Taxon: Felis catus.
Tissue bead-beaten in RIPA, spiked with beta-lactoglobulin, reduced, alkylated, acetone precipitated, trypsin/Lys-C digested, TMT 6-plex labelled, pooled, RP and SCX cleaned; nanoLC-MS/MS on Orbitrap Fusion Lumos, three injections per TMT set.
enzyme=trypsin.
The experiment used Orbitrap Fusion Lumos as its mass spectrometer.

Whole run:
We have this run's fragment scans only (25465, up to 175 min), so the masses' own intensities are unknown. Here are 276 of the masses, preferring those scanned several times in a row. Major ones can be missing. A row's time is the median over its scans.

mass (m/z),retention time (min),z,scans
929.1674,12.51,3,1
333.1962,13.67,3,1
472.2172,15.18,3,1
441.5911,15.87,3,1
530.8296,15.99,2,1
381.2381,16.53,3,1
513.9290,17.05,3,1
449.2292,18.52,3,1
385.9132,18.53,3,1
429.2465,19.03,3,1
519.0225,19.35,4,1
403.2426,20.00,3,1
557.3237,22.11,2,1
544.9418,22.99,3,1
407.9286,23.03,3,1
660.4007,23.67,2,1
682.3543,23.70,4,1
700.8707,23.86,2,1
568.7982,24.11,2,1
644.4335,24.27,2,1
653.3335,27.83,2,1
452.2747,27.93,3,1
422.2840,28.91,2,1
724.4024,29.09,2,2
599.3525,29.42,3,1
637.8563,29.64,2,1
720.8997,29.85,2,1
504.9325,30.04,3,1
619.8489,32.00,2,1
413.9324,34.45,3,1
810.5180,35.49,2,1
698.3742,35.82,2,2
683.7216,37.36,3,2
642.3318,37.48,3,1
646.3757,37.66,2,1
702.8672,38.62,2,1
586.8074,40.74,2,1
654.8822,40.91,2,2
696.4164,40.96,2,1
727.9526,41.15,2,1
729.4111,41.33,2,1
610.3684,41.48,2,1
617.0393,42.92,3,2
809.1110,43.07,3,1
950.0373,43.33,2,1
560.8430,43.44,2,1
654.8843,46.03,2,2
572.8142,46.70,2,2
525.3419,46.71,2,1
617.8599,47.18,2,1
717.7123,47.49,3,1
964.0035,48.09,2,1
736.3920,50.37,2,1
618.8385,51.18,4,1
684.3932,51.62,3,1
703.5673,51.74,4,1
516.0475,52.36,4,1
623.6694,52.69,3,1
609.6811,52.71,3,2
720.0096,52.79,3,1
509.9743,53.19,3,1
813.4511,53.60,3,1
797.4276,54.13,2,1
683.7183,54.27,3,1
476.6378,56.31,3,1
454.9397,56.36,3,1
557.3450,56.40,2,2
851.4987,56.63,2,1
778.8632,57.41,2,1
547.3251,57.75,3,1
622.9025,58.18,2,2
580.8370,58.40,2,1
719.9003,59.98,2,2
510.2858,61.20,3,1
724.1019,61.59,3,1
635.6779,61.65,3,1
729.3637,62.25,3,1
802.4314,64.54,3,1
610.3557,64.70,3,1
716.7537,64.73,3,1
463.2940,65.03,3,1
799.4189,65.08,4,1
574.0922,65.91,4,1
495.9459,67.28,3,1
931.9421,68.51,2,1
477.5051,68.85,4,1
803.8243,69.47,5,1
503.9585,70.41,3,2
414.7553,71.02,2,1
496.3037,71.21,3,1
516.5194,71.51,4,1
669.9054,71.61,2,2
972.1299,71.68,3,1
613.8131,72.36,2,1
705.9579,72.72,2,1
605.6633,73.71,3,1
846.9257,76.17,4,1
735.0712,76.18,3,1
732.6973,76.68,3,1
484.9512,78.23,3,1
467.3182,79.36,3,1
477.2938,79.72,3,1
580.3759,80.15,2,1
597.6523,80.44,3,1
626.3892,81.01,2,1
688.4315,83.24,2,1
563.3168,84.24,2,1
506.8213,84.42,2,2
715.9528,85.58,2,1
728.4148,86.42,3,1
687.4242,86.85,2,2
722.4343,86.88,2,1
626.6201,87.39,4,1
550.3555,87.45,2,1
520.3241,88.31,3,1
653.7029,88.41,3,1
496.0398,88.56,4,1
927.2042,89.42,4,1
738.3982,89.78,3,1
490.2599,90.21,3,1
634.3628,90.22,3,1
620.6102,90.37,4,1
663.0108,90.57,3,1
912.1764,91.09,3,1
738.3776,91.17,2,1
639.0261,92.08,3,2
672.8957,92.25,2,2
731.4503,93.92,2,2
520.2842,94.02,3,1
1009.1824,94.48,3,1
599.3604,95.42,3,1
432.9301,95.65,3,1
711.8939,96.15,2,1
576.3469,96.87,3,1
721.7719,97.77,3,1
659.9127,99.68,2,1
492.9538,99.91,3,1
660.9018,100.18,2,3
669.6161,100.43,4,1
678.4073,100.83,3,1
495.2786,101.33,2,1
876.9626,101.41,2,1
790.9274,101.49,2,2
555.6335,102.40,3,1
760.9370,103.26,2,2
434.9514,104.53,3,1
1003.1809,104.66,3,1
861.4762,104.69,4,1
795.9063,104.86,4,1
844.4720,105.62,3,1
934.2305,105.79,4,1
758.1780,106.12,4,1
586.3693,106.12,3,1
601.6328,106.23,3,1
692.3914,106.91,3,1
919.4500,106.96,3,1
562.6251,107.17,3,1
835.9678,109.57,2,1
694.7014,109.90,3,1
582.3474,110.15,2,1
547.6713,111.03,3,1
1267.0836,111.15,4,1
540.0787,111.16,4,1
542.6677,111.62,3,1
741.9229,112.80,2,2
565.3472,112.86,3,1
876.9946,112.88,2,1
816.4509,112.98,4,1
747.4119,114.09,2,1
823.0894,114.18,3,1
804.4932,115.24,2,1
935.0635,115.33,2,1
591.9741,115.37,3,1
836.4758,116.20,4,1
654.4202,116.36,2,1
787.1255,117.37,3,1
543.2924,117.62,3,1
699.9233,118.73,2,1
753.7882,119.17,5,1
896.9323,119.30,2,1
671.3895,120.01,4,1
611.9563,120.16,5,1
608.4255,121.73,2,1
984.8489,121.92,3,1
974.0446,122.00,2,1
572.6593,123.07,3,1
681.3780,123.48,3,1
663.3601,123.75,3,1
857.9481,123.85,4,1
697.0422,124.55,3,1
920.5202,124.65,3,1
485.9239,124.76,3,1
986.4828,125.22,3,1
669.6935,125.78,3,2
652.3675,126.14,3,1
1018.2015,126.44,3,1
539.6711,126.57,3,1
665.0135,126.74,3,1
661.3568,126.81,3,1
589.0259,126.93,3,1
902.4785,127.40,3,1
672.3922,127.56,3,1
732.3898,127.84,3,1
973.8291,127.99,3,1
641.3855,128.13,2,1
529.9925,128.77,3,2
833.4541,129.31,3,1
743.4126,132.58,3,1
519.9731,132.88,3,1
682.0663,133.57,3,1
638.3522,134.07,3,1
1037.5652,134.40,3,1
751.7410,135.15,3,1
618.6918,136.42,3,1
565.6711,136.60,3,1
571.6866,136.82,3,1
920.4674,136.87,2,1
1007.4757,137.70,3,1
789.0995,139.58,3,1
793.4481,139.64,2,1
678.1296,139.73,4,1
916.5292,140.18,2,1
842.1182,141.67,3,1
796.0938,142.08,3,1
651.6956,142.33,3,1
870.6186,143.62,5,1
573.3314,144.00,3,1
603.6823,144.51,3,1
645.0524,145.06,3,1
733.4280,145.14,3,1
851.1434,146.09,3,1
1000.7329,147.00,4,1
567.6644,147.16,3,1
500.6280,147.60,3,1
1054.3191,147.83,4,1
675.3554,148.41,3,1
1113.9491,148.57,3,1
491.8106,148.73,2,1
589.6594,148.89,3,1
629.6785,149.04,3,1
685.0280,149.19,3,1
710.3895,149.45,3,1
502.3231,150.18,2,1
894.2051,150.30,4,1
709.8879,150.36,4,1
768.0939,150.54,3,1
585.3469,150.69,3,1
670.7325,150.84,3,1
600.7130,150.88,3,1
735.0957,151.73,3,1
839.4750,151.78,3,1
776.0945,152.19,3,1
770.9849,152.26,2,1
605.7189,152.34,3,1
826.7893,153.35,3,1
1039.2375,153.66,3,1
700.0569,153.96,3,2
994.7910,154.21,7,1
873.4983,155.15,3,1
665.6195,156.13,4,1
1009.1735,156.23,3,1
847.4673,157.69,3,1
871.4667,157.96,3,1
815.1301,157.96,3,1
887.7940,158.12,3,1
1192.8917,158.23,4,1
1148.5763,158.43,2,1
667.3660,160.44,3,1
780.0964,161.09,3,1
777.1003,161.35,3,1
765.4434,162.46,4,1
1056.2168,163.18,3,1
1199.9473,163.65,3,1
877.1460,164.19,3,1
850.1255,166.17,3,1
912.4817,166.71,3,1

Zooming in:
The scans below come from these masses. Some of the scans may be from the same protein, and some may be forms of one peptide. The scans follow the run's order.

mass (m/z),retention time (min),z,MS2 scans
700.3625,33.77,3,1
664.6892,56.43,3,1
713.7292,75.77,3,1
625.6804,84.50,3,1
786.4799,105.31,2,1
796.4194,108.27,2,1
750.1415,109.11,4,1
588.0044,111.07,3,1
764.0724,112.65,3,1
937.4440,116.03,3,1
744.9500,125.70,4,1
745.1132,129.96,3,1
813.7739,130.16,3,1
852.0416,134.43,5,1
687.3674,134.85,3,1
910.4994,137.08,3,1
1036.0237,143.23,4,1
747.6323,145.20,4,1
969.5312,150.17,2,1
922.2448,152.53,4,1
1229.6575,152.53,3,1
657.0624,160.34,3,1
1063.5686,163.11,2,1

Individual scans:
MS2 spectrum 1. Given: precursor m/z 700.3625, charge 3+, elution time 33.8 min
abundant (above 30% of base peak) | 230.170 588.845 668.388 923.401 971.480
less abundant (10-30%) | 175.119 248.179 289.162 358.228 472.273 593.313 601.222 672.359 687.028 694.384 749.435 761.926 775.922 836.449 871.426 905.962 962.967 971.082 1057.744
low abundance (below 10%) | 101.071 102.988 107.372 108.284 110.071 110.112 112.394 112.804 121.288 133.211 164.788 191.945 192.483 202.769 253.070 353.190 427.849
Sequence: (+229.16)-QQEGFK(+229.16)PNYMENR [99%]
Protein: Paraspeckle component 1 (PSPC1, A0ABI7ZN31)
Fragment ions: 230.170 cleaved tag; 588.845 b6^2; 923.401 y7; 289.162 y2; 775.922 b9^2; 358.228 b1; 175.119 y1; 905.962 b11^2; 871.426 y12^2; 694.384 b8^2; 672.359 b4; 101.071 imm Q

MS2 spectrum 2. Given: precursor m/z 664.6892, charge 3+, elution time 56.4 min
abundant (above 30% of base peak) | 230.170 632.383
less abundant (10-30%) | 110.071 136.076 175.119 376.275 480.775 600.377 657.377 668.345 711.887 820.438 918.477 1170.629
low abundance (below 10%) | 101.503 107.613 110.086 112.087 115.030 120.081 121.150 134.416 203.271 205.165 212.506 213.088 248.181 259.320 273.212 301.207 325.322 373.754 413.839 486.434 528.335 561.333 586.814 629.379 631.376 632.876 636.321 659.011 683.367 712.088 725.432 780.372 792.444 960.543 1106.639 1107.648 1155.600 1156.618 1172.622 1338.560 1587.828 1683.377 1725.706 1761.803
Sequence: (+229.16)-AINEYPDSC(+57.02)AVLVRR [90%]
Protein: Methylthioribulose-1-phosphate dehydratase (APIP, A0ABI7YLJ1)
Fragment ions: 230.170 cleaved tag; 657.377 b4; 480.775 y8^2; 136.076 imm Y; 175.119 y1; 668.345 y11^2; 820.438 b5; 1155.600 y10-NH3; 528.335 b3; 586.814 y10^2; 629.379 a4; 792.444 a5; 659.011 parent-NH3^3; 273.212 a1; 301.207 b1; 1172.622 y10; 960.543 y8; 112.087 imm R-NH3

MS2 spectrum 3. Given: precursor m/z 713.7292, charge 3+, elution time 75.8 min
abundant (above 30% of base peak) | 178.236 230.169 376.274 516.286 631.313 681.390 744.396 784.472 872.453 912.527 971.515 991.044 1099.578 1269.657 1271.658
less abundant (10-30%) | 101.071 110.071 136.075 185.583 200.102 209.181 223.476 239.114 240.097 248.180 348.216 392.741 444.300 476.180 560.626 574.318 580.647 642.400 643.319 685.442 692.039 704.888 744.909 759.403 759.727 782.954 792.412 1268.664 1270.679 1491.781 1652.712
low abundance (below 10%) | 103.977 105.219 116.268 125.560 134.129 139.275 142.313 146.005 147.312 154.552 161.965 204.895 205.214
Sequence: (+229.16)-ITPTAAQQQVQLDAQAAR [99%]
Protein: Toll interacting protein (TOLLIP, A0ABI7W756)
Fragment ions: 230.169 cleaved tag; 872.453 y8; 784.472 b6; 516.286 y5; 631.313 y6; 971.515 y9; 1099.578 y10; 744.396 y7; 912.527 b7; 444.300 b2; 642.400 b4; 101.071 imm Q

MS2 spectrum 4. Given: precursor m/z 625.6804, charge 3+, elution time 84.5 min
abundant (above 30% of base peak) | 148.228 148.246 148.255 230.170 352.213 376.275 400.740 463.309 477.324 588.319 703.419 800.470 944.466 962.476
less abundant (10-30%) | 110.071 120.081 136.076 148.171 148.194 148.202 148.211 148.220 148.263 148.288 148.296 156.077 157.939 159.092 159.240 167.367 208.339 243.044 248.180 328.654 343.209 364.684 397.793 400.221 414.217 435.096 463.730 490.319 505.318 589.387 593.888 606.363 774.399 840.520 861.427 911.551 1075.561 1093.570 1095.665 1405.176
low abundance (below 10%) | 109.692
Sequence: (+229.16)-TEQWSTLPPETK(+229.16) [99%]
Protein: C4a anaphylatoxin (A0ABI7YU38)
Fragment ions: 400.740 y5^2; 703.419 y4; 800.470 y5; 230.170 cleaved tag; 588.319 b3; 944.466 b6-H2O; 376.275 y1; 352.213 y4^2; 962.476 b6; 477.324 y2; 774.399 b4; 159.092 imm W; 606.363 y3; 861.427 b5; 1075.561 b7; 343.209 y4-H2O^2

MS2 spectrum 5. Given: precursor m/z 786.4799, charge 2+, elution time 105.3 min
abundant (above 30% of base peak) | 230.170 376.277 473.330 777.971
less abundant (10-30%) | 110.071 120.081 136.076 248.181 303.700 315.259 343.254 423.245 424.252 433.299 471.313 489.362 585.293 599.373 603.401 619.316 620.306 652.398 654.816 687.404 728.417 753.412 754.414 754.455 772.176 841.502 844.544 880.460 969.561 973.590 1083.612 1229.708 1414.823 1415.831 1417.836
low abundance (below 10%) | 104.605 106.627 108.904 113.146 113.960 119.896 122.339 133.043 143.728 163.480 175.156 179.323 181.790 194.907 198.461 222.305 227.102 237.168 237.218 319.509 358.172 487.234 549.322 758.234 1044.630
Sequence: (+229.16)-LQQELQNLK(+229.16) [99%]
Protein: Prominin 2 (PROM2, A0ABI7XZV1)
Fragment ions: 230.170 cleaved tag; 376.277 y1; 777.971 parent-NH3^2; 841.502 b5; 728.417 b4; 489.362 y2; 343.254 b1; 844.544 y5; 1229.708 y8; 969.561 b6; 1083.612 b7; 599.373 b3; 973.590 y6; 471.313 b2; 315.259 a1; 603.401 y3

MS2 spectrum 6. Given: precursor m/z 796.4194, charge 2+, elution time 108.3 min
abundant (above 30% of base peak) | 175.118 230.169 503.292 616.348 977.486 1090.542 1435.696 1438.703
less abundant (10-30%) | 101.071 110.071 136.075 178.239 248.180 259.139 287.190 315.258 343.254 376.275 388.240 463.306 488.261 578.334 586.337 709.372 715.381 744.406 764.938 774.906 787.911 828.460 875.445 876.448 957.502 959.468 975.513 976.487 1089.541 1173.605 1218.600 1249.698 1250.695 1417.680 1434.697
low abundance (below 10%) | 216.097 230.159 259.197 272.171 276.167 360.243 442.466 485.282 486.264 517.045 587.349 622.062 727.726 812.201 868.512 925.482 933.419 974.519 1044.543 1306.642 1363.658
Sequence: (+229.16)-GTLDQMVDQVTR [99%]
Protein: BD-FAE-like domain-containing protein (AFMID, A0ABI7ZWC9)
Fragment ions: 230.169 cleaved tag; 503.292 y4; 616.348 b4; 175.118 y1; 744.406 b5; 876.448 b6 13C; 1089.541 b8; 875.445 b6; 976.487 y8; 287.190 b1; 787.911 parent-NH3^2; 959.468 y8-NH3; 101.071 imm Q; 259.139 y2-NH3; 388.240 b2; 360.243 a2; 485.282 y4-H2O; 259.197 a1; 486.264 y4-NH3; 974.519 b7; 276.167 y2

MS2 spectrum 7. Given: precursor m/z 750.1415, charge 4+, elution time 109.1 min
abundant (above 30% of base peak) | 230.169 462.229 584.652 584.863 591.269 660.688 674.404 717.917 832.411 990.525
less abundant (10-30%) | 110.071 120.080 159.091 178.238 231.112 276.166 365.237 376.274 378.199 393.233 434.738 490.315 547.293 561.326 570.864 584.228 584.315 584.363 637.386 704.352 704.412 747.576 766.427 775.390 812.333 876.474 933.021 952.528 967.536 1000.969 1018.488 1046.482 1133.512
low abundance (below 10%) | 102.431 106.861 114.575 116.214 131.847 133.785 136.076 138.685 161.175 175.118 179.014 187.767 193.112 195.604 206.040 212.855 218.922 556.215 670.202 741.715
Sequence: (+229.16)-YPALHK(+229.16)PENQDIDWGALEGETR [99%]
Protein: Lymphocyte cytosolic protein 1 (LCP1, A0ABI7ZKA3)
Fragment ions: 584.863 b6^2; 230.169 cleaved tag; 832.411 y8; 584.652 b11^3; 990.525 b13^2; 674.404 b4; 462.229 y4; 660.688 b13^3; 591.269 y5; 1018.488 y9; 110.071 imm H; 1133.512 y10; 159.091 imm W; 704.352 y6; 876.474 b11^2; 393.233 b1; 775.390 y7; 276.166 y2; 584.228 int(PENQD); 561.326 b3; 365.237 a1; 933.021 b12^2; 741.715 b15^3; 136.076 imm Y; 175.118 y1

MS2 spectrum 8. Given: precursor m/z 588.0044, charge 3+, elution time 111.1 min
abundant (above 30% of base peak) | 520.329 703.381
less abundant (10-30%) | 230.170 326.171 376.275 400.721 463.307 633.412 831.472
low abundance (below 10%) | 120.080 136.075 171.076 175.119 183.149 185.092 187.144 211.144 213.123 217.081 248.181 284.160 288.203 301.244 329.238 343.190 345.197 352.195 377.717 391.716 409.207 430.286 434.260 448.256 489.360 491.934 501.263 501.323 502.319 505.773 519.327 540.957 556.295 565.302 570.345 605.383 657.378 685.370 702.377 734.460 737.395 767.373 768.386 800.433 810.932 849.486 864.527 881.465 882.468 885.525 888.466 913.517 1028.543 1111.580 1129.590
Sequence: (+229.16)-VTASDPLDTLGSK(+229.16) [99%]
Protein: C4a anaphylatoxin (A0ABI7YU38)
Fragment ions: 703.381 b5; 520.329 y3; 326.171 int(DPL); 376.275 y1; 463.307 y2; 230.170 cleaved tag; 633.412 y4; 831.472 y6-H2O; 1111.580 b9-H2O; 1028.543 b8; 913.517 b7; 800.433 b6; 849.486 y6; 734.460 y5; 501.323 b3; 685.370 b5-H2O; 502.319 y3-H2O; 329.238 b1; 430.286 b2; 217.081 int(DT); 183.149 int(PL-CO); 570.345 b4-H2O; 211.144 int(PL); 1129.590 b9; 885.525 a7; 301.244 a1

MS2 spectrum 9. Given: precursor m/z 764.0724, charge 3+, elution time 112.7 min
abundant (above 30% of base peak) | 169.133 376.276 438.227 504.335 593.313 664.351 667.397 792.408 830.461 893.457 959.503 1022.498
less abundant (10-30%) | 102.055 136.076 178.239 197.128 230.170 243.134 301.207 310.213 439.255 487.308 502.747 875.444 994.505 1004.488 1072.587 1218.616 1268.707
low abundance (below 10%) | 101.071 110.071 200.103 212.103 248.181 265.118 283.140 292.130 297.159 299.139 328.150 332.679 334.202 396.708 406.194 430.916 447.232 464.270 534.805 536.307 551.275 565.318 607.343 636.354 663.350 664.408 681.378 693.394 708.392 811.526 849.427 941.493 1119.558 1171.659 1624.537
Sequence: (+229.16)-AYEAQTEPVLEYYQK(+229.16) [99%]
Protein: GTP:AMP phosphotransferase AK3, mitochondrial (AK3, A0ABI7WSE2)
Fragment ions: 1022.498 b7; 667.397 y3; 376.276 y1; 830.461 y4; 664.351 b4; 593.313 b3; 504.335 y2; 792.408 b5; 959.503 y5; 893.457 b6; 169.133 int(PV-CO); 197.128 int(PV); 230.170 cleaved tag; 1072.587 y6; 875.444 b6-H2O; 1268.707 y8; 1004.488 b7-H2O; 136.076 imm Y; 439.255 int(EPVL); 310.213 int(PVL); 1218.616 b9; 994.505 a7; 243.134 int(LE); 487.308 y2-NH3; 301.207 b1; 102.055 imm E; 464.270 b2; 565.318 a3; 941.493 y5-H2O; 1119.558 b8; 636.354 a4; 101.071 imm Q; 1171.659 y7; 328.150 int(TEP); 406.194 int(LEY); 292.130 int(YQ); 334.202 y3^2; 200.103 int(AQ)

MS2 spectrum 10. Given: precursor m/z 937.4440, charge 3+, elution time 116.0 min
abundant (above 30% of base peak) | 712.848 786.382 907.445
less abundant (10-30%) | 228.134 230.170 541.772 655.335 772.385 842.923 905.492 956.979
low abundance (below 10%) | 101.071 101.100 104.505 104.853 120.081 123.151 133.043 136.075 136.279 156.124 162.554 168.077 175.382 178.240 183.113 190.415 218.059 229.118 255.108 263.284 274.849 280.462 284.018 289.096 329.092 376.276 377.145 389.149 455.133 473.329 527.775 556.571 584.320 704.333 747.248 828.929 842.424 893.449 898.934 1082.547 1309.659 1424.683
Sequence: (+229.16)-HREAC(+57.02)AQLNDFLEVYGSQGC(+57.02)QV [90%]
Protein: C4a anaphylatoxin (A0ABI7YU38)
Fragment ions: 712.848 b10^2; 907.445 b13^2; 786.382 b11^2; 842.923 b12^2; 956.979 b14^2; 541.772 b7^2; 228.134 y2-H2O; 230.170 cleaved tag; 655.335 b9^2; 704.333 b10-NH3^2; 136.075 imm Y; 898.934 b13-NH3^2; 229.118 y2-NH3; 101.071 imm Q; 218.059 int(GC(+57.02)); 389.149 y3-NH3; 1424.683 b10; 289.096 int(C(+57.02)Q); 1309.659 b9; 377.145 int(NDF); 120.081 imm F; 133.043 imm C(cam)

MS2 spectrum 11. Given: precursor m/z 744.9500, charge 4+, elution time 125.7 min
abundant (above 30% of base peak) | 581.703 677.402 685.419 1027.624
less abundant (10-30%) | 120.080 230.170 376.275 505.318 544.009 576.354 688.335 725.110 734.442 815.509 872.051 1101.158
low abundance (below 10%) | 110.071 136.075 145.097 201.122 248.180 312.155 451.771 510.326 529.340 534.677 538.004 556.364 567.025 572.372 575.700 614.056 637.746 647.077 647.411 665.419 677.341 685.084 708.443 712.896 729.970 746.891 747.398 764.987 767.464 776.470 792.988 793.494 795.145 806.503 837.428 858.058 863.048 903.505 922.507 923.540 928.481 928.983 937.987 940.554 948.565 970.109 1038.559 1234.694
Sequence: (+229.16)-AEK(+229.16)N(+0.98)GVK(+229.16)ITLPVDFVTAEK(+229.16) [95%]
Protein: Phosphoglycerate kinase (PGK1, A0ABI7VS79)
Fragment ions: 685.419 b13^3; 677.402 y4; 1027.624 b13^2; 581.703 b10^3; 872.051 b10^2; 734.442 b14^3; 576.354 y3; 376.275 y1; 815.509 b9^2; 544.009 b9^3; 230.170 cleaved tag; 505.318 y2; 120.080 imm F; 1101.158 b14^2; 451.771 b4^2; 708.443 b7^2; 776.470 y5; 764.987 b8^2; 863.048 b10-H2O^2; 1038.559 y7; 647.411 b12^3 13C; 614.056 b11^3; 970.109 b12^2; 923.540 y6; 647.077 b12^3; 806.503 b9-H2O^2; 510.326 b8^3; 312.155 int(PVD); 767.464 b15^3; 1234.694 y9; 201.122 int(VT)

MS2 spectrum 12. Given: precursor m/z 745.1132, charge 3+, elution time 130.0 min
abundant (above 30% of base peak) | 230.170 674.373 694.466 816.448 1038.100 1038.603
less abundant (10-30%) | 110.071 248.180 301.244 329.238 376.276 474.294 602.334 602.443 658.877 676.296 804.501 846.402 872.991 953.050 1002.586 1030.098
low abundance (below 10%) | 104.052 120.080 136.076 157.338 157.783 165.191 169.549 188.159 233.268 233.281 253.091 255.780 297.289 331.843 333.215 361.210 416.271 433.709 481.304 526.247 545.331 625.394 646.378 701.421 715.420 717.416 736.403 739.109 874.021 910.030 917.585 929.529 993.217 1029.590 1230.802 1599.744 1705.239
Sequence: (+229.16)-VSADEDLK(+229.16)LSDLLK(+229.16) [99%]
Protein: PX domain-containing protein (SNX6, A0ABI7X929)
Fragment ions: 230.170 cleaved tag; 694.466 y8^2; 816.448 b11^2; 376.276 y1; 658.877 b8^2; 953.050 y13^2; 846.402 b6; 602.443 y3; 602.334 b4; 872.991 b12^2; 301.244 a1; 804.501 y5; 329.238 b1; 739.109 parent-H2O^3; 715.420 b9^2; 929.529 b13^2; 416.271 b2; 917.585 y6; 874.021 y11^2

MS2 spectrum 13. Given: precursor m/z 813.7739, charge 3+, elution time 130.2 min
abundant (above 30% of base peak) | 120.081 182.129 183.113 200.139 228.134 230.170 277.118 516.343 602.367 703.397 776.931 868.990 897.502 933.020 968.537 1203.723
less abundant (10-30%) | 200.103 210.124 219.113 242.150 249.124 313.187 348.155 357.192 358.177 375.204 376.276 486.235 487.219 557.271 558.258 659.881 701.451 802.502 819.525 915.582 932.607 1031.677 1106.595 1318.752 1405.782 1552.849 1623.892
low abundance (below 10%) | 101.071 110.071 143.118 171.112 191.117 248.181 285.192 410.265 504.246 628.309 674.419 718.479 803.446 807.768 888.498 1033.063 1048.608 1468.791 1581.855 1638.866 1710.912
Sequence: QVFEAAGLAFSDGDVLTSVRK(+229.16) [99%]
Protein: C4a anaphylatoxin (A0ABI7YU38)
Fragment ions: 602.367 y9^2; 897.502 y15^2; 516.343 y7^2; 776.931 y12^2; 200.139 a2; 120.081 imm F; 933.020 y16^2; 277.118 int(FE); 703.397 y11^2; 230.170 cleaved tag; 968.537 y17^2; 1203.723 y9; 228.134 b2; 868.990 y14^2; 242.150 int(AGL); 1405.782 y11; 376.276 y1; 210.124 b2-H2O; 348.155 int(FEA); 1031.677 y7; 486.235 b4-H2O; 1106.595 y19^2; 932.607 y6; 358.177 b3-NH3; 802.502 y5-NH3; 819.525 y5; 487.219 b4-NH3; 915.582 y6-NH3; 1623.892 y13; 357.192 b3-H2O; 1552.849 y12; 1318.752 y10; 249.124 int(FE-CO); 558.258 b5-NH3; 701.451 y4-NH3; 375.204 b3; 200.103 int(AAG); 659.881 y10^2; 557.271 b5-H2O; 313.187 int(AAGL); 219.113 int(AF); 718.479 y4; 101.071 a1; 803.446 y13-H2O^2; 143.118 int(GL-CO); 628.309 b6-H2O; 807.768 parent-H2O^3; 171.112 int(GL); 410.265 y5^2; 1033.063 y18^2; 504.246 b4; 191.117 int(AF-CO); 888.498 y15-H2O^2

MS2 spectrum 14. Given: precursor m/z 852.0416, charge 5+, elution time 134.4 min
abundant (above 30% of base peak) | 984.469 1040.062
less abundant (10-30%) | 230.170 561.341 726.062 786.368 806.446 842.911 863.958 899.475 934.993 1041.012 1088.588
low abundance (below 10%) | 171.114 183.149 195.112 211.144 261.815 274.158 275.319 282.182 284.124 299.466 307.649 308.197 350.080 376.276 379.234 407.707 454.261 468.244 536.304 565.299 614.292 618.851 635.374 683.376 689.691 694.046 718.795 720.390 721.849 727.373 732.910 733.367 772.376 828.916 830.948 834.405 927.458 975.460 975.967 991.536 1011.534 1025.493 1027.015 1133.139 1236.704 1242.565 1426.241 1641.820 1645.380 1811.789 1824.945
Sequence: (+229.16)-SHC(+57.02)ISEVERDELPADLPPLAADFVEDK(+229.16)EVC(+57.02)K(+229.16) [75%] or other [25%]
Fragment ions: 984.469 b15^2; 1040.062 y14^2; 1041.012 b16^2; 726.062 y15^3; 842.911 b12^2; 934.993 y12^2; 786.368 b11^2; 561.341 y5^2; 1088.588 y15^2; 899.475 y11^2; 230.170 cleaved tag; 863.958 y10^2; 806.446 y9^2; 284.124 int(PAD); 683.376 y7^2; 991.536 y13^2; 732.910 y8^2; 721.849 b10^2; 454.261 b2; 975.967 b15-H2O^2 13C; 183.149 int(LP-CO); 635.374 y3; 308.197 int(LPP); 307.649 b3^2; 379.234 int(PPLA); 614.292 b3; 536.304 y2; 376.276 y1; 565.299 int(PPLAAD); 211.144 int(LP); 727.373 b4; 975.460 b15-H2O^2; 195.112 int(PP); 834.405 b12-NH3^2; 468.244 int(PLAAD); 1236.704 y6; 618.851 y6^2; 407.707 b5^2; 282.182 int(LPA)

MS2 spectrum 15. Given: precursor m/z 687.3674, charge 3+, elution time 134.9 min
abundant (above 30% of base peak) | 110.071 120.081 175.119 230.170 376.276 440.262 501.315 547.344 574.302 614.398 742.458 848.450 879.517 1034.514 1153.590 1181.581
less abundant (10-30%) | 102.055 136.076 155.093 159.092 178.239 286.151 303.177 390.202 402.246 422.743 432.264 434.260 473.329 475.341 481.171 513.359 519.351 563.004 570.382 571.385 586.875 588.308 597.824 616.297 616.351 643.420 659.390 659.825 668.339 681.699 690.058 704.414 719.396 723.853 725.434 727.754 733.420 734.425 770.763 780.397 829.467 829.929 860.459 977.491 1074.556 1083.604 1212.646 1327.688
Sequence: (+229.16)-GFLWDEGFHQLVVQR [99%]
Protein: Mannosyl-oligosaccharide glucosidase (MOGS, A0ABI7Y258)
Fragment ions: 742.458 y6; 848.450 b5; 110.071 imm H; 1034.514 b7; 230.170 cleaved tag; 120.081 imm F; 614.398 y5; 175.119 y1; 547.344 b3; 1181.581 b8; 879.517 y7; 440.262 y7^2; 501.315 y4; 1153.590 a8; 159.092 imm W; 434.260 b2; 723.853 b10^2; 725.434 y6-NH3; 977.491 b6; 780.397 b11^2; 402.246 y3; 1083.604 y9; 659.825 b9^2; 829.929 b12^2; 681.699 parent-NH3^3; 597.824 y10-H2O^2; 286.151 y2-NH3; 733.420 b4; 102.055 imm E; 1212.646 y10; 303.177 y2; 519.351 a3

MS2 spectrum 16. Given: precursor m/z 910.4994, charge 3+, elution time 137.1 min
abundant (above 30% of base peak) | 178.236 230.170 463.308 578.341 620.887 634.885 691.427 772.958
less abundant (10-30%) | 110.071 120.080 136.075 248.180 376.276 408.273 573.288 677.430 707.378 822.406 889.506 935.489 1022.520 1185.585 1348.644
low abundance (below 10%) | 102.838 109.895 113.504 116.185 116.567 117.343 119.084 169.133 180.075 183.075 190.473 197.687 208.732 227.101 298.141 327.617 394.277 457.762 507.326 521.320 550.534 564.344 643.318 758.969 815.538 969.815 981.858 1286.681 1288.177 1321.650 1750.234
Sequence: (+229.16)-DLK(+229.16)PENLLYYSLDEDSK(+229.16) [99%]
Protein: Protein kinase domain-containing protein (CAMK1, A0ABI7WXR8)
Fragment ions: 691.427 b8^2; 634.885 b7^2; 230.170 cleaved tag; 463.308 y2; 772.958 b9^2; 1022.520 y7; 822.406 y5; 1185.585 y8; 136.075 imm Y; 376.276 y1; 1348.644 y9; 935.489 y6; 707.378 y4; 408.273 b3^2; 815.538 b3; 521.320 b5^2; 227.101 int(PE)

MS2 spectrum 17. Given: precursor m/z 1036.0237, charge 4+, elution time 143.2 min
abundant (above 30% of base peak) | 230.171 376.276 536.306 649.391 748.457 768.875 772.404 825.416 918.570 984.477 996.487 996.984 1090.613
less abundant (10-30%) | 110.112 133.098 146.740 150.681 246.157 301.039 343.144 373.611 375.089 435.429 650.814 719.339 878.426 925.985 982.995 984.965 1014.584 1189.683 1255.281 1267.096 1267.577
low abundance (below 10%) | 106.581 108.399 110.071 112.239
Sequence: (+229.16)-ALENDPDC(+57.02)RHVIPMNPNTNDLFSAVGDGIVLC(+57.02)K(+229.16) selected as M+1 [90%]
Protein: Lymphocyte cytosolic protein 1 (LCP1, A0ABI7ZKA3)
Fragment ions: 825.416 b12^2; 772.404 b5; 768.875 b11^2; 1090.613 y8; 996.984 b15^2 13C; 984.477 b7; 748.457 y4; 649.391 y3; 536.306 y2; 230.171 cleaved tag; 996.487 b15^2; 918.570 y6; 376.276 y1; 650.814 b9^2; 1267.096 b20^2; 719.339 b10^2; 343.144 int(PMN); 1189.683 y9; 110.071 imm H

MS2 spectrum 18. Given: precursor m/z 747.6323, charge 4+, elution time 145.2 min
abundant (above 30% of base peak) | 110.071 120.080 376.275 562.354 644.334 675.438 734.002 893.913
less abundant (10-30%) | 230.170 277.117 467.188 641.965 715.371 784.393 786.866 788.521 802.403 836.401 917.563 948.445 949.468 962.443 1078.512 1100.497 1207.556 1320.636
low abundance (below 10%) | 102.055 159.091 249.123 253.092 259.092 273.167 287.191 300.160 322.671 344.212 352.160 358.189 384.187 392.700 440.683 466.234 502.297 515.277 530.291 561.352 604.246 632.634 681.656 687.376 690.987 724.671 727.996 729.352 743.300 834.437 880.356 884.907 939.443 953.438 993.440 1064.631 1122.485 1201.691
Sequence: (+229.16)-GGWNASFEELHDVDHFEIIWK(+229.16) [99%]
Protein: BD-FAE-like domain-containing protein (AFMID, A0ABI7ZWC9)
Fragment ions: 562.354 y2; 893.913 b14^2; 675.438 y3; 376.275 y1; 110.071 imm H; 120.080 imm F; 734.002 b17^3; 644.334 b4; 802.403 b6; 962.443 b15^2; 788.521 y4; 715.371 b5; 786.866 b12^2; 1207.556 b9; 917.563 y5; 641.965 b15^3; 1320.636 b10; 230.170 cleaved tag; 784.393 b6-H2O; 1100.497 b17^2; 1078.512 b8; 467.188 int(HDVD); 277.117 int(FE); 836.401 b13^2; 949.468 b7; 530.291 b3; 884.907 b14-H2O^2; 1064.631 y6; 253.092 int(HD); 687.376 a5; 729.352 b11^2; 690.987 b16^3; 953.438 b15-H2O^2; 249.123 int(FE-CO); 834.437 y11^2; 273.167 y2-NH3^2; 259.092 int(EE); 1201.691 y7; 352.160 int(HDV); 344.212 b2; 159.091 imm W; 502.297 a3; 287.191 b1; 102.055 imm E

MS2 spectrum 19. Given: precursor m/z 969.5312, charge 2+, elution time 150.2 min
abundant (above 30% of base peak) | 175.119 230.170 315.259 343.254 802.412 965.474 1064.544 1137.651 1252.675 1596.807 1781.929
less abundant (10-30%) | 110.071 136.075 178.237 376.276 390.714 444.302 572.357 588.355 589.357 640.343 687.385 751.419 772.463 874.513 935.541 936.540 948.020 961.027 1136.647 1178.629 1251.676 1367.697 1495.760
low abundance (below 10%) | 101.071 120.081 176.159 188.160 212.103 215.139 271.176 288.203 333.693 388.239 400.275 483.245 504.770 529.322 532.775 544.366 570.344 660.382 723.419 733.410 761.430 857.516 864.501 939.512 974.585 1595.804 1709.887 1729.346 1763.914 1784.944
Sequence: (+229.16)-LTQDDYVLTQMILR [99%]
Protein: BD-FAE-like domain-containing protein (AFMID, A0ABI7ZWC9)
Fragment ions: 230.170 cleaved tag; 802.412 b5; 965.474 b6; 1064.544 b7; 315.259 a1; 175.119 y1; 343.254 b1; 1136.647 y9; 136.075 imm Y; 687.385 b4; 444.302 b2; 1251.676 y10; 572.357 b3; 874.513 y7; 660.382 y5; 1595.804 y13; 215.139 int(LT); 288.203 y2; 271.176 y2-NH3; 761.430 y6; 544.366 a3; 101.071 imm Q

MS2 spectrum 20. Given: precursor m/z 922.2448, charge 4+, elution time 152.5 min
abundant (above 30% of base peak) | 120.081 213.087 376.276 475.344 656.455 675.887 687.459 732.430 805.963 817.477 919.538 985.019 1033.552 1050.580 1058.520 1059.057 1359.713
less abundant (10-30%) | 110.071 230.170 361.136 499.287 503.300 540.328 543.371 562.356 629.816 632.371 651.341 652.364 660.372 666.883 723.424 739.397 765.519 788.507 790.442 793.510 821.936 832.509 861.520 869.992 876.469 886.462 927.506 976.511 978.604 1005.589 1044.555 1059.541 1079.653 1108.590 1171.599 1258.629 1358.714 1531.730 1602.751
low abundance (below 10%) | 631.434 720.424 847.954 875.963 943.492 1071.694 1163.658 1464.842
Sequence: (+229.16)-K(+229.16)EVYTPSSLFQDDFVIPDISEPGTWK(+229.16) [99%]
Protein: C4a anaphylatoxin (A0ABI7YU38)
Fragment ions: 817.477 y5; 376.276 y1; 985.019 b13^2; 732.430 b9^2; 675.887 b8^2; 120.081 imm F; 1033.552 y7; 805.963 b10^2; 213.087 int(PD); 1359.713 y10 13C; 1358.714 y10; 230.170 cleaved tag; 666.883 b8-H2O^2; 723.424 b9-H2O^2; 632.371 b7^2; 562.356 y2; 1079.653 b5; 927.506 b12^2; 869.992 b11^2; 978.604 b4; 540.328 b5^2; 976.511 b13-NH3^2; 720.424 y4

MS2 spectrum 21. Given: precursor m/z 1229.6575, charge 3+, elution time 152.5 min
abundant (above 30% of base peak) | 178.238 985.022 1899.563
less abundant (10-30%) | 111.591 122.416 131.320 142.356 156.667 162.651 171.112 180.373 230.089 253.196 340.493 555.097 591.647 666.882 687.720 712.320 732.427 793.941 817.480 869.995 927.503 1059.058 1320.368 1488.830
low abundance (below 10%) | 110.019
Sequence: (+229.16)-K(+229.16)EVYTPSSLFQDDFVIPDISEPGTWK(+229.16) selected as M+1 [60%] or other [40%]
Protein: C4a anaphylatoxin (A0ABI7YU38), if the peptide is right
Fragment ions: 985.022 b13^2; 817.480 y5; 666.882 b8-H2O^2; 927.503 b12^2; 869.995 b11^2; 732.427 b9^2

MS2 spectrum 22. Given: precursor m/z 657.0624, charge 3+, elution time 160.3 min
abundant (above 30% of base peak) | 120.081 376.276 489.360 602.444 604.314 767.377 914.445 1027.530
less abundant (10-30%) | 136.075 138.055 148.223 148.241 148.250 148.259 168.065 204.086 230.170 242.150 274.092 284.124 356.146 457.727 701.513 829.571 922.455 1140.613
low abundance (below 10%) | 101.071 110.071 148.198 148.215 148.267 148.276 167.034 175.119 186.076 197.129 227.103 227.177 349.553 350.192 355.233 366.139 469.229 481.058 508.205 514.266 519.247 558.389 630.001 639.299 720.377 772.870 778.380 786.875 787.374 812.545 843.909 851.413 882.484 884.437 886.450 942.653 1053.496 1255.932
Sequence: (+229.16)-TASDYFLLQVLLK(+229.16) [99%]
Protein: SUMO-activating enzyme subunit 1 (SAE1, A0ABI8AEC6)
Fragment ions: 914.445 b6; 767.377 b5; 1027.530 b7; 602.444 y3; 120.081 imm F; 376.276 y1; 489.360 y2; 604.314 b4; 230.170 cleaved tag; 701.513 y4; 829.571 y5; 1140.613 b8; 136.075 imm Y; 242.150 int(LQ); 886.450 a6; 812.545 y5-NH3; 101.071 imm Q; 355.233 int(LLQ); 942.653 y6; 227.177 int(LL)

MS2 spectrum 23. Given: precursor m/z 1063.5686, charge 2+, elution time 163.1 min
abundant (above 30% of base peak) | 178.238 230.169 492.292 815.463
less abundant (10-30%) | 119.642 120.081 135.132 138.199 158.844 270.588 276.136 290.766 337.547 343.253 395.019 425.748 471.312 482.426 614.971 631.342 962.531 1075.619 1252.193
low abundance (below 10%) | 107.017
Sequence: (+229.16)-LGAC(+57.02)LAFLPEAFDFVAR [90%]
Protein: CN hydrolase domain-containing protein (NIT1, A0ABI7YBL3)
Fragment ions: 230.169 cleaved tag; 815.463 b6; 492.292 y4; 631.342 b4; 1075.619 b8; 962.531 b7; 343.253 b1; 471.312 b3; 120.081 imm F

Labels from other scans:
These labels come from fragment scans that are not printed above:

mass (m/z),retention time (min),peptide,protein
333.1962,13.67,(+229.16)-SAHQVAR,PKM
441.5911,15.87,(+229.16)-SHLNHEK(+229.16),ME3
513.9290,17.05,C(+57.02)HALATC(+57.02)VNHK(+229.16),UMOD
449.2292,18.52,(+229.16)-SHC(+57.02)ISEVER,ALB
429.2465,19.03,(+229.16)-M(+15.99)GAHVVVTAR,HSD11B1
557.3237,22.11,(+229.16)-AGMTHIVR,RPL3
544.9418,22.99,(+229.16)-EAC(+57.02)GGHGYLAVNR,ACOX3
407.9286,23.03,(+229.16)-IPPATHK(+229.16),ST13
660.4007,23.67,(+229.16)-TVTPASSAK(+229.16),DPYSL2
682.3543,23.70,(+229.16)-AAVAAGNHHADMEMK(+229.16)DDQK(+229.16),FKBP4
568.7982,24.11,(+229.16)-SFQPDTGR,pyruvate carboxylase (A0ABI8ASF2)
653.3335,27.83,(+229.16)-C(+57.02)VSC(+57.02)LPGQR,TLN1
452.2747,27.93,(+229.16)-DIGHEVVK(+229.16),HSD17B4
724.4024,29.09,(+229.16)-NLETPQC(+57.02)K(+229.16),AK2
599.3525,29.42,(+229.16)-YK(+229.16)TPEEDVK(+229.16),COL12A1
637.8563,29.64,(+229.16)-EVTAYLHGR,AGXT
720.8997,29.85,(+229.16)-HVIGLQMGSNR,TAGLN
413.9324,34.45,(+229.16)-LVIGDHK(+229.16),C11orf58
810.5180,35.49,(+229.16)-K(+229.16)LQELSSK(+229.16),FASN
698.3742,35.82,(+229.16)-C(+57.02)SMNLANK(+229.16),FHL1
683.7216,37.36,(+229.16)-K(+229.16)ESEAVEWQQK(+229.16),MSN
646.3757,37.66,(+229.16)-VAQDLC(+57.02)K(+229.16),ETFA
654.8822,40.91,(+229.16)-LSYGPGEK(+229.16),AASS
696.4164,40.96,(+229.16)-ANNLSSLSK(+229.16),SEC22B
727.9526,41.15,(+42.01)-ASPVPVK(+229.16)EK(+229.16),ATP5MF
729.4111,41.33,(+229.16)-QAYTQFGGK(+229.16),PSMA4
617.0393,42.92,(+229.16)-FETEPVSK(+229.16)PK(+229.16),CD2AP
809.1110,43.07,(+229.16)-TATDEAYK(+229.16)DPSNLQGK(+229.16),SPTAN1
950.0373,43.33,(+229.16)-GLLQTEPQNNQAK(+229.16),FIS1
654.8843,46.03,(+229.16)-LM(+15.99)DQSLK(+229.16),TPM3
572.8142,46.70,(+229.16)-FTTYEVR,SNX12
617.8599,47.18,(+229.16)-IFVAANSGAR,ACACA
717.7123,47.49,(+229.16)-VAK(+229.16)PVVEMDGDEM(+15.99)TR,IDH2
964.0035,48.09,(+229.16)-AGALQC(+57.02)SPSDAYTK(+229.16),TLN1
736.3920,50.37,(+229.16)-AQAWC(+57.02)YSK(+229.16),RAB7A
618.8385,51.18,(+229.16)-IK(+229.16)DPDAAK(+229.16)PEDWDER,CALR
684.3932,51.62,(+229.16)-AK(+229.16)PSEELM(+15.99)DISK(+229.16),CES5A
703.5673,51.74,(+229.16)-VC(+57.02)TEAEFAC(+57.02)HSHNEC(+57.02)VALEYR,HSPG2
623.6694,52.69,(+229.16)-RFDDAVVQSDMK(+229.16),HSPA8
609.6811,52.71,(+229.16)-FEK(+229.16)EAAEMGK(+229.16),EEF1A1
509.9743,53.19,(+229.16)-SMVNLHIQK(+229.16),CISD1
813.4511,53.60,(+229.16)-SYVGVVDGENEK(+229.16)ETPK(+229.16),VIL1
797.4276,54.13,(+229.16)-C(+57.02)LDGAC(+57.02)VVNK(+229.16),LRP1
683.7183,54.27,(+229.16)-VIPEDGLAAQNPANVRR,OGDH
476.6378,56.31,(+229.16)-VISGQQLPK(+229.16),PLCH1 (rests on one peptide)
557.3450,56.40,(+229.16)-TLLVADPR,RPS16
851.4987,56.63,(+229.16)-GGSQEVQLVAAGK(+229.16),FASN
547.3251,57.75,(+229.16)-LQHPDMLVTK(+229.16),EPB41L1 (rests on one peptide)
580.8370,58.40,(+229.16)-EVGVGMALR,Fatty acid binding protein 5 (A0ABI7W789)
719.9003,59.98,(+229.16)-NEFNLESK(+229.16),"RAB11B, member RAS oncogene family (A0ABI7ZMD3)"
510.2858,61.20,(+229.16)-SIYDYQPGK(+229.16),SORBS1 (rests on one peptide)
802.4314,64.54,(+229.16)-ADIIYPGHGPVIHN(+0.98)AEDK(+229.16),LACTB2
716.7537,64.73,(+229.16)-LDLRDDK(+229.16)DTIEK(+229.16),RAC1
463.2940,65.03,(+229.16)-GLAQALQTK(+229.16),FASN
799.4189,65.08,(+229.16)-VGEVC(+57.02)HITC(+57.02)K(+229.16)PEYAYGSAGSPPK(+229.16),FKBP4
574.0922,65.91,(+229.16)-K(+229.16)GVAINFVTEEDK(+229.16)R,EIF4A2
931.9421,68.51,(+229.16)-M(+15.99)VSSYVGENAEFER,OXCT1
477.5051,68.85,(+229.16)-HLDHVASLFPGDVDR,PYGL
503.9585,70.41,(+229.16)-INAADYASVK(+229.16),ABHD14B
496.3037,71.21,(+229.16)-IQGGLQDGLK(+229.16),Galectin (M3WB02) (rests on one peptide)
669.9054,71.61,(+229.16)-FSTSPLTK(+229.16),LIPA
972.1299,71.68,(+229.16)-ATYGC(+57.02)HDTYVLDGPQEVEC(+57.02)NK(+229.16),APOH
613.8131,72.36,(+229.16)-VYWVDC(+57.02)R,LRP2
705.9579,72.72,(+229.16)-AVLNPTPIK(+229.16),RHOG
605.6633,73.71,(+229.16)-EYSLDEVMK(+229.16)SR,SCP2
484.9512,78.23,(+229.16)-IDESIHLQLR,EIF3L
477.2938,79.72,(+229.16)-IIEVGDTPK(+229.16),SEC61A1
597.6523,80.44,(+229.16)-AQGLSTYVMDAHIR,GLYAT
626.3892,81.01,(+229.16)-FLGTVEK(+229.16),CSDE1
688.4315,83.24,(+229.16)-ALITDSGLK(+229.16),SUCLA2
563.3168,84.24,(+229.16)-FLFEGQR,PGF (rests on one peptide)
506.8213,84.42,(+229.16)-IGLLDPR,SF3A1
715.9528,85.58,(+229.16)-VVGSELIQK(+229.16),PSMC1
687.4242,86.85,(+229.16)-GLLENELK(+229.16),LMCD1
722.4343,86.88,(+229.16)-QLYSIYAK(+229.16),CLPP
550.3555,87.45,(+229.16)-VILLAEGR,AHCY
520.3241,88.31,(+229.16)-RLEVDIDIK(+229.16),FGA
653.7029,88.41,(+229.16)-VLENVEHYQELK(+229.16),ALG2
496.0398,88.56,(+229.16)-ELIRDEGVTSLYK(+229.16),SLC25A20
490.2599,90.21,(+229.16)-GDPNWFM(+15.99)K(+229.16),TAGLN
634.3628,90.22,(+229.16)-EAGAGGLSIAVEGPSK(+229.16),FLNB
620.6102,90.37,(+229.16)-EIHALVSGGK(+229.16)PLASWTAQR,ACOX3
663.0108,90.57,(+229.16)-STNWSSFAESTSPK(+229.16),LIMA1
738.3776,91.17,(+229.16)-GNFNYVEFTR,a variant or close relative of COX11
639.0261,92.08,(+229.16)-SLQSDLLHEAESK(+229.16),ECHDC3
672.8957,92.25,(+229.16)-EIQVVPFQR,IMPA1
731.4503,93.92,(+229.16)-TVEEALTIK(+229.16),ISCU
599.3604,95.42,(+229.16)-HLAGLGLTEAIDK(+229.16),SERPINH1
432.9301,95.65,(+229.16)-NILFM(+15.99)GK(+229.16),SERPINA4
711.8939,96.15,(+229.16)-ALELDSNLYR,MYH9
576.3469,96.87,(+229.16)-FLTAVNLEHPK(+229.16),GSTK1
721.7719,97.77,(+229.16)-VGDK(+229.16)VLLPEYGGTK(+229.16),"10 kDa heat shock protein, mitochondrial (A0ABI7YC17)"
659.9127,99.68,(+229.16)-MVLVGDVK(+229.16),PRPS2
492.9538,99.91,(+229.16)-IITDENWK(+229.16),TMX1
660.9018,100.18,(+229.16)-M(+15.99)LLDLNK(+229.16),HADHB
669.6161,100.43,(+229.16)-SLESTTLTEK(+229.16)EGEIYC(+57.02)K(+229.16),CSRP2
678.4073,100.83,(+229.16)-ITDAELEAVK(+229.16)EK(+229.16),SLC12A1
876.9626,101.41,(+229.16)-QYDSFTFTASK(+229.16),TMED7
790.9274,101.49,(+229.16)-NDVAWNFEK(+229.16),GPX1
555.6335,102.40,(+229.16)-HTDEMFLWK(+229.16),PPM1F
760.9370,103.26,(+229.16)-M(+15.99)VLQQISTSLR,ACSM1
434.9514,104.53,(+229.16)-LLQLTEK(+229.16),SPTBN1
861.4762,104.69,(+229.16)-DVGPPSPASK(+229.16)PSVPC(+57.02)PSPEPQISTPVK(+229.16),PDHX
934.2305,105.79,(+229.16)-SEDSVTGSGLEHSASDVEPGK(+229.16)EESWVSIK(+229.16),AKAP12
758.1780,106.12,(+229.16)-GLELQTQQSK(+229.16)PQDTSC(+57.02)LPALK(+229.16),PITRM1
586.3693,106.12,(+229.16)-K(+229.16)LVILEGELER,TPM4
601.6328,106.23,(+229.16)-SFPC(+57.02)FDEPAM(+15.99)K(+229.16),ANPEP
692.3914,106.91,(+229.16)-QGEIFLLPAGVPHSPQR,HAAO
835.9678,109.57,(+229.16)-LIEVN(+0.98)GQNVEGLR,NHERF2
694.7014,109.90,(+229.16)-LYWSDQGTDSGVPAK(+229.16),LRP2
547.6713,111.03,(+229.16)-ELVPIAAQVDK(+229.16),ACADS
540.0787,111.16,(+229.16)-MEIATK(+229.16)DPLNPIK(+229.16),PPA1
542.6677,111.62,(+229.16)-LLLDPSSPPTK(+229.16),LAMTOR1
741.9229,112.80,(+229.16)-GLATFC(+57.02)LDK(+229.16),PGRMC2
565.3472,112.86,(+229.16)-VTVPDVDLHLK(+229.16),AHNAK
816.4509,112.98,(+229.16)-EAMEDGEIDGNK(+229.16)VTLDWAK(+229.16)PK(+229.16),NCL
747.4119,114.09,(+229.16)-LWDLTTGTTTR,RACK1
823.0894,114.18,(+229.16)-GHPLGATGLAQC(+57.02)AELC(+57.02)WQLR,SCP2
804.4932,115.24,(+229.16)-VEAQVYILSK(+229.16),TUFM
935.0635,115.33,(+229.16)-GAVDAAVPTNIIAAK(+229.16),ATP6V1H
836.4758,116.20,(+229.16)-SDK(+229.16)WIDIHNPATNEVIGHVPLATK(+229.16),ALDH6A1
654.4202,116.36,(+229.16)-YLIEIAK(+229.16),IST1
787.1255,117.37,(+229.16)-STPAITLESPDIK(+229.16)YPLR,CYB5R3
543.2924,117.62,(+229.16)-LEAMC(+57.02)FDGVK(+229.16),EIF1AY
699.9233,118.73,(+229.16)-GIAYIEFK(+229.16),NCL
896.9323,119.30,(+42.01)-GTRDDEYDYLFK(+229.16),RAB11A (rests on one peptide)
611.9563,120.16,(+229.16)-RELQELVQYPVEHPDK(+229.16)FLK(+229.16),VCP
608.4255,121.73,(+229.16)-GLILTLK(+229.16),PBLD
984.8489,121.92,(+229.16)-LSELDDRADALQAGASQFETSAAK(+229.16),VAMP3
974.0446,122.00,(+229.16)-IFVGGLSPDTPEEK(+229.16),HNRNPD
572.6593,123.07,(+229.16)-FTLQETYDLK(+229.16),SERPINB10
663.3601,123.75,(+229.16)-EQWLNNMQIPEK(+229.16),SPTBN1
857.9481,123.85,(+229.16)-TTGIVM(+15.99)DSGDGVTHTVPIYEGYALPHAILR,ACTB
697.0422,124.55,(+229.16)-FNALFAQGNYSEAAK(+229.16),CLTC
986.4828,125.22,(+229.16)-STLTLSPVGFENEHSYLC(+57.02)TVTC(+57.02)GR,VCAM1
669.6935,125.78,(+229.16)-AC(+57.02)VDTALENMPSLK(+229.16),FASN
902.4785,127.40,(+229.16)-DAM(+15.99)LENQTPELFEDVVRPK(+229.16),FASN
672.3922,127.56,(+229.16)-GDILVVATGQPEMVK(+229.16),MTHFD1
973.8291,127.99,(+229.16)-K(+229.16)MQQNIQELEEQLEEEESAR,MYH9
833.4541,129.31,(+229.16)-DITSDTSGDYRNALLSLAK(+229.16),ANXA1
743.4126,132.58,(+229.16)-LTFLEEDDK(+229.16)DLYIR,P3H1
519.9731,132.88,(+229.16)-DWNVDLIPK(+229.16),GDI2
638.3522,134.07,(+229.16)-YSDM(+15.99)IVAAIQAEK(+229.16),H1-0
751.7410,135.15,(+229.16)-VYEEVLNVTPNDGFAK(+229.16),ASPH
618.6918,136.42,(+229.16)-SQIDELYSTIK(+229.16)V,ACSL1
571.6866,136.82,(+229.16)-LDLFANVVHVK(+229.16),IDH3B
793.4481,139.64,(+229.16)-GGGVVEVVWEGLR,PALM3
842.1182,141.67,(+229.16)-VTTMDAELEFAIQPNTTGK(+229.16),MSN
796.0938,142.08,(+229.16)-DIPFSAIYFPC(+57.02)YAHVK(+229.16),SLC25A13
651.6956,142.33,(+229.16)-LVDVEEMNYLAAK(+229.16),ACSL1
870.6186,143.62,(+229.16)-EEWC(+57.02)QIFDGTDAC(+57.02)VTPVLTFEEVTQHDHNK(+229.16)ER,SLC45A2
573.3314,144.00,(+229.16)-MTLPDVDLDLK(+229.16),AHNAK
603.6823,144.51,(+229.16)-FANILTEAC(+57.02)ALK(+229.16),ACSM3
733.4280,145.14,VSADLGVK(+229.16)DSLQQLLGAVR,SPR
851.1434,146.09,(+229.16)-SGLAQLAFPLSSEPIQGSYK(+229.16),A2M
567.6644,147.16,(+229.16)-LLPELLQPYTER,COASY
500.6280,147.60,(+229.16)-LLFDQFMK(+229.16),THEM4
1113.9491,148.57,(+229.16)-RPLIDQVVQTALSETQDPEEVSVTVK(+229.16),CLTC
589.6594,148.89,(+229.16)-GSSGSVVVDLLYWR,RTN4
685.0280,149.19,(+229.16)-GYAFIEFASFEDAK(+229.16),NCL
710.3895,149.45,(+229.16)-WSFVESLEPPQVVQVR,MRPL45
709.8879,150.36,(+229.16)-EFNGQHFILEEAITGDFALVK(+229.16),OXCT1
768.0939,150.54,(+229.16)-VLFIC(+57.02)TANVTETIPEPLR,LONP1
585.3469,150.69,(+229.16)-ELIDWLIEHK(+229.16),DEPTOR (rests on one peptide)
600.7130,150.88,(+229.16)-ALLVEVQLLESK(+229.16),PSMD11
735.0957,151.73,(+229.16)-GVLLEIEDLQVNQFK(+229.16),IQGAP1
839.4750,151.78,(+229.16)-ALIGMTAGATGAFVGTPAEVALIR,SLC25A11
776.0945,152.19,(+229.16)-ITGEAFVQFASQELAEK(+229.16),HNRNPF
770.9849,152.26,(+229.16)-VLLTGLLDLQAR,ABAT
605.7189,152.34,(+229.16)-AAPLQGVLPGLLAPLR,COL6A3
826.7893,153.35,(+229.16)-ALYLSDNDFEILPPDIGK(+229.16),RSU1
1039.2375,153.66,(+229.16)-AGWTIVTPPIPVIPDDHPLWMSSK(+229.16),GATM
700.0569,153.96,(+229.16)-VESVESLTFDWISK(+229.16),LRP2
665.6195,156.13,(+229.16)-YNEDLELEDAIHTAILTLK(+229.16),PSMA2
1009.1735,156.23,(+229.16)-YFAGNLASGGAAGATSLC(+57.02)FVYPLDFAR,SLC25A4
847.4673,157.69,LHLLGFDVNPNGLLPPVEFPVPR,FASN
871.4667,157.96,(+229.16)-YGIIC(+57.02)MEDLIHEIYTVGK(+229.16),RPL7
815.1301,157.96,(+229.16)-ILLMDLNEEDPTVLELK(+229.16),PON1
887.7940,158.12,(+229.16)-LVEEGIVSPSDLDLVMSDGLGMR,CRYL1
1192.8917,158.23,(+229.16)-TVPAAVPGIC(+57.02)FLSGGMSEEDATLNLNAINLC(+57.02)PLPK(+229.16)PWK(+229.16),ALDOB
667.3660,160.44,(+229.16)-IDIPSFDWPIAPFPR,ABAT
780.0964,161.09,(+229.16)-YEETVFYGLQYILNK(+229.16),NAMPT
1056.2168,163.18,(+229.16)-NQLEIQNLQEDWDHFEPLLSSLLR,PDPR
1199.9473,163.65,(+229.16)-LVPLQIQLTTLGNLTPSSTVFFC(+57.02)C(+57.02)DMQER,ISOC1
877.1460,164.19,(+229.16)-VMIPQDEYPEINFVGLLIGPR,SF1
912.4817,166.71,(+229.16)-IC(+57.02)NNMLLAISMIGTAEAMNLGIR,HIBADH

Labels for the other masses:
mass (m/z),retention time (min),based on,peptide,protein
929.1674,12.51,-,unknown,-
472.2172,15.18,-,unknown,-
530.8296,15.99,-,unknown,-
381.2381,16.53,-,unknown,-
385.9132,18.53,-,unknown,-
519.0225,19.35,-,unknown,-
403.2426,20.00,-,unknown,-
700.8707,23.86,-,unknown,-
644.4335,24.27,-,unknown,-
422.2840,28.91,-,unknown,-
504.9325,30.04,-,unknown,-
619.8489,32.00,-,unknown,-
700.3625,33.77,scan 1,(+229.16)-QQEGFK(+229.16)PNYMENR,PSPC1
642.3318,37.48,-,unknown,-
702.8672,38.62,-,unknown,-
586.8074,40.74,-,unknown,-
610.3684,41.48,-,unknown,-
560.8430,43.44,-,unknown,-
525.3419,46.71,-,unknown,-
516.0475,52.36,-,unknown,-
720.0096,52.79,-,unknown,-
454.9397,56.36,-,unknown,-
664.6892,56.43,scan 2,(+229.16)-AINEYPDSC(+57.02)AVLVRR,APIP
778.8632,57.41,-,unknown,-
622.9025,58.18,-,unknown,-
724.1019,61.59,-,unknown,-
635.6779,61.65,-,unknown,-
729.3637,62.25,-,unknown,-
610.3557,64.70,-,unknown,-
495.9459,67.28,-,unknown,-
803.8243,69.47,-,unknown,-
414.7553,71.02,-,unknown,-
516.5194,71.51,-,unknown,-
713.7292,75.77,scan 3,(+229.16)-ITPTAAQQQVQLDAQAAR,TOLLIP
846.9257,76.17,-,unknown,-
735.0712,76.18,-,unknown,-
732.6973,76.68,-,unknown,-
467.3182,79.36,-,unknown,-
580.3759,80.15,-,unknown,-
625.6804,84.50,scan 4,(+229.16)-TEQWSTLPPETK(+229.16),C4a anaphylatoxin (A0ABI7YU38)
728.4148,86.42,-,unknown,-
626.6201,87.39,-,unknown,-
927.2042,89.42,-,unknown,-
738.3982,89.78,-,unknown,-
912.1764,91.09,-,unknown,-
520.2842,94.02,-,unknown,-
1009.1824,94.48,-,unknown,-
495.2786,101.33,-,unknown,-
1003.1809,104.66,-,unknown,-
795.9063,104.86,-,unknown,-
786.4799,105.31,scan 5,(+229.16)-LQQELQNLK(+229.16),PROM2
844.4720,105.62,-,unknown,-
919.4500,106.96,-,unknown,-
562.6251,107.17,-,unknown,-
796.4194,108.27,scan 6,(+229.16)-GTLDQMVDQVTR,AFMID
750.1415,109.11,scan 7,(+229.16)-YPALHK(+229.16)PENQDIDWGALEGETR,LCP1
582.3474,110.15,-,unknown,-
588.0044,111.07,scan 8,(+229.16)-VTASDPLDTLGSK(+229.16),C4a anaphylatoxin (A0ABI7YU38)
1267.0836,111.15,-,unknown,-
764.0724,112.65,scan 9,(+229.16)-AYEAQTEPVLEYYQK(+229.16),AK3
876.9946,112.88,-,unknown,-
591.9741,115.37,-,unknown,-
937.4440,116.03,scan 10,(+229.16)-HREAC(+57.02)AQLNDFLEVYGSQGC(+57.02)QV,C4a anaphylatoxin (A0ABI7YU38)
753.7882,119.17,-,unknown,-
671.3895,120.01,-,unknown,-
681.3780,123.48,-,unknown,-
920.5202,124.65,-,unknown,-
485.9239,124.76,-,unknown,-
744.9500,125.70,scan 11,(+229.16)-AEK(+229.16)N(+0.98)GVK(+229.16)ITLPVDFVTAEK(+229.16),PGK1
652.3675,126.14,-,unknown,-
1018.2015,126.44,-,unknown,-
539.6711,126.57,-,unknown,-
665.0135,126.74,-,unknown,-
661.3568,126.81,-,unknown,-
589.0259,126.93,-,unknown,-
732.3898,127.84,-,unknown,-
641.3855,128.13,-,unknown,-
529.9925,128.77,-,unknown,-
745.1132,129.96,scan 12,(+229.16)-VSADEDLK(+229.16)LSDLLK(+229.16),SNX6
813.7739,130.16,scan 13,QVFEAAGLAFSDGDVLTSVRK(+229.16),C4a anaphylatoxin (A0ABI7YU38)
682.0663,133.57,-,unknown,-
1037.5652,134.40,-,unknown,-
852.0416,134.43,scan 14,(+229.16)-SHC(+57.02)ISEVERDELPADLPPLAADFVEDK(+229.16)EVC(+57.02)K(+229.16) (uncertain),-
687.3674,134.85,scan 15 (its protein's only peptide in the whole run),(+229.16)-GFLWDEGFHQLVVQR,MOGS (rests on one peptide)
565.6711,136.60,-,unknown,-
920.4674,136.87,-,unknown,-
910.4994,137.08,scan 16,(+229.16)-DLK(+229.16)PENLLYYSLDEDSK(+229.16),CAMK1
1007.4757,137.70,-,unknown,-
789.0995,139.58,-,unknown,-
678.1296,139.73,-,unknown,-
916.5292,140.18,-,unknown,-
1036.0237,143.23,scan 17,(+229.16)-ALENDPDC(+57.02)RHVIPMNPNTNDLFSAVGDGIVLC(+57.02)K(+229.16) selected as M+1,LCP1
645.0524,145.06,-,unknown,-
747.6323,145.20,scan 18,(+229.16)-GGWNASFEELHDVDHFEIIWK(+229.16),AFMID
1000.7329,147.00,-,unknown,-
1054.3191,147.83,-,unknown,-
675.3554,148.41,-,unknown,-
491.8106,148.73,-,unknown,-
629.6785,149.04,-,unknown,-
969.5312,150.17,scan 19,(+229.16)-LTQDDYVLTQMILR,AFMID
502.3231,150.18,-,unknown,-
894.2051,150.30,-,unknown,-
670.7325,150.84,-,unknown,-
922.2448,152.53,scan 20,(+229.16)-K(+229.16)EVYTPSSLFQDDFVIPDISEPGTWK(+229.16),C4a anaphylatoxin (A0ABI7YU38)
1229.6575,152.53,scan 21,(+229.16)-K(+229.16)EVYTPSSLFQDDFVIPDISEPGTWK(+229.16) selected as M+1 (uncertain),"C4a anaphylatoxin (A0ABI7YU38), if the peptide is right"
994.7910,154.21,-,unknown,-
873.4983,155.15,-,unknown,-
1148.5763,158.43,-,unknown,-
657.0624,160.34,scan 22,(+229.16)-TASDYFLLQVLLK(+229.16),SAE1
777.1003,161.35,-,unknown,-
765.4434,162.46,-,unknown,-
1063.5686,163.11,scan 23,(+229.16)-LGAC(+57.02)LAFLPEAFDFVAR,NIT1
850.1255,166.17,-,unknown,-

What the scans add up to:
- Scans 4, 8, 10, 13 and 20: 5 peptides of C4a anaphylatoxin (A0ABI7YU38). These scans cover residues 294-319, 749-769, 1084-1096, 1135-1146 and 1827-1848 of its 1848 residues. Scan 21 may belong here too.
- Scans 6, 18 and 19: 3 peptides of BD-FAE-like domain-containing protein (AFMID, A0ABI7ZWC9). These scans cover residues 131-142 and 303-337 of its 343 residues.
- Scans 7 and 17: 2 peptides of Lymphocyte cytosolic protein 1 (LCP1, A0ABI7ZKA3). These scans cover residues 257-289 and 498-519 of its 751 residues.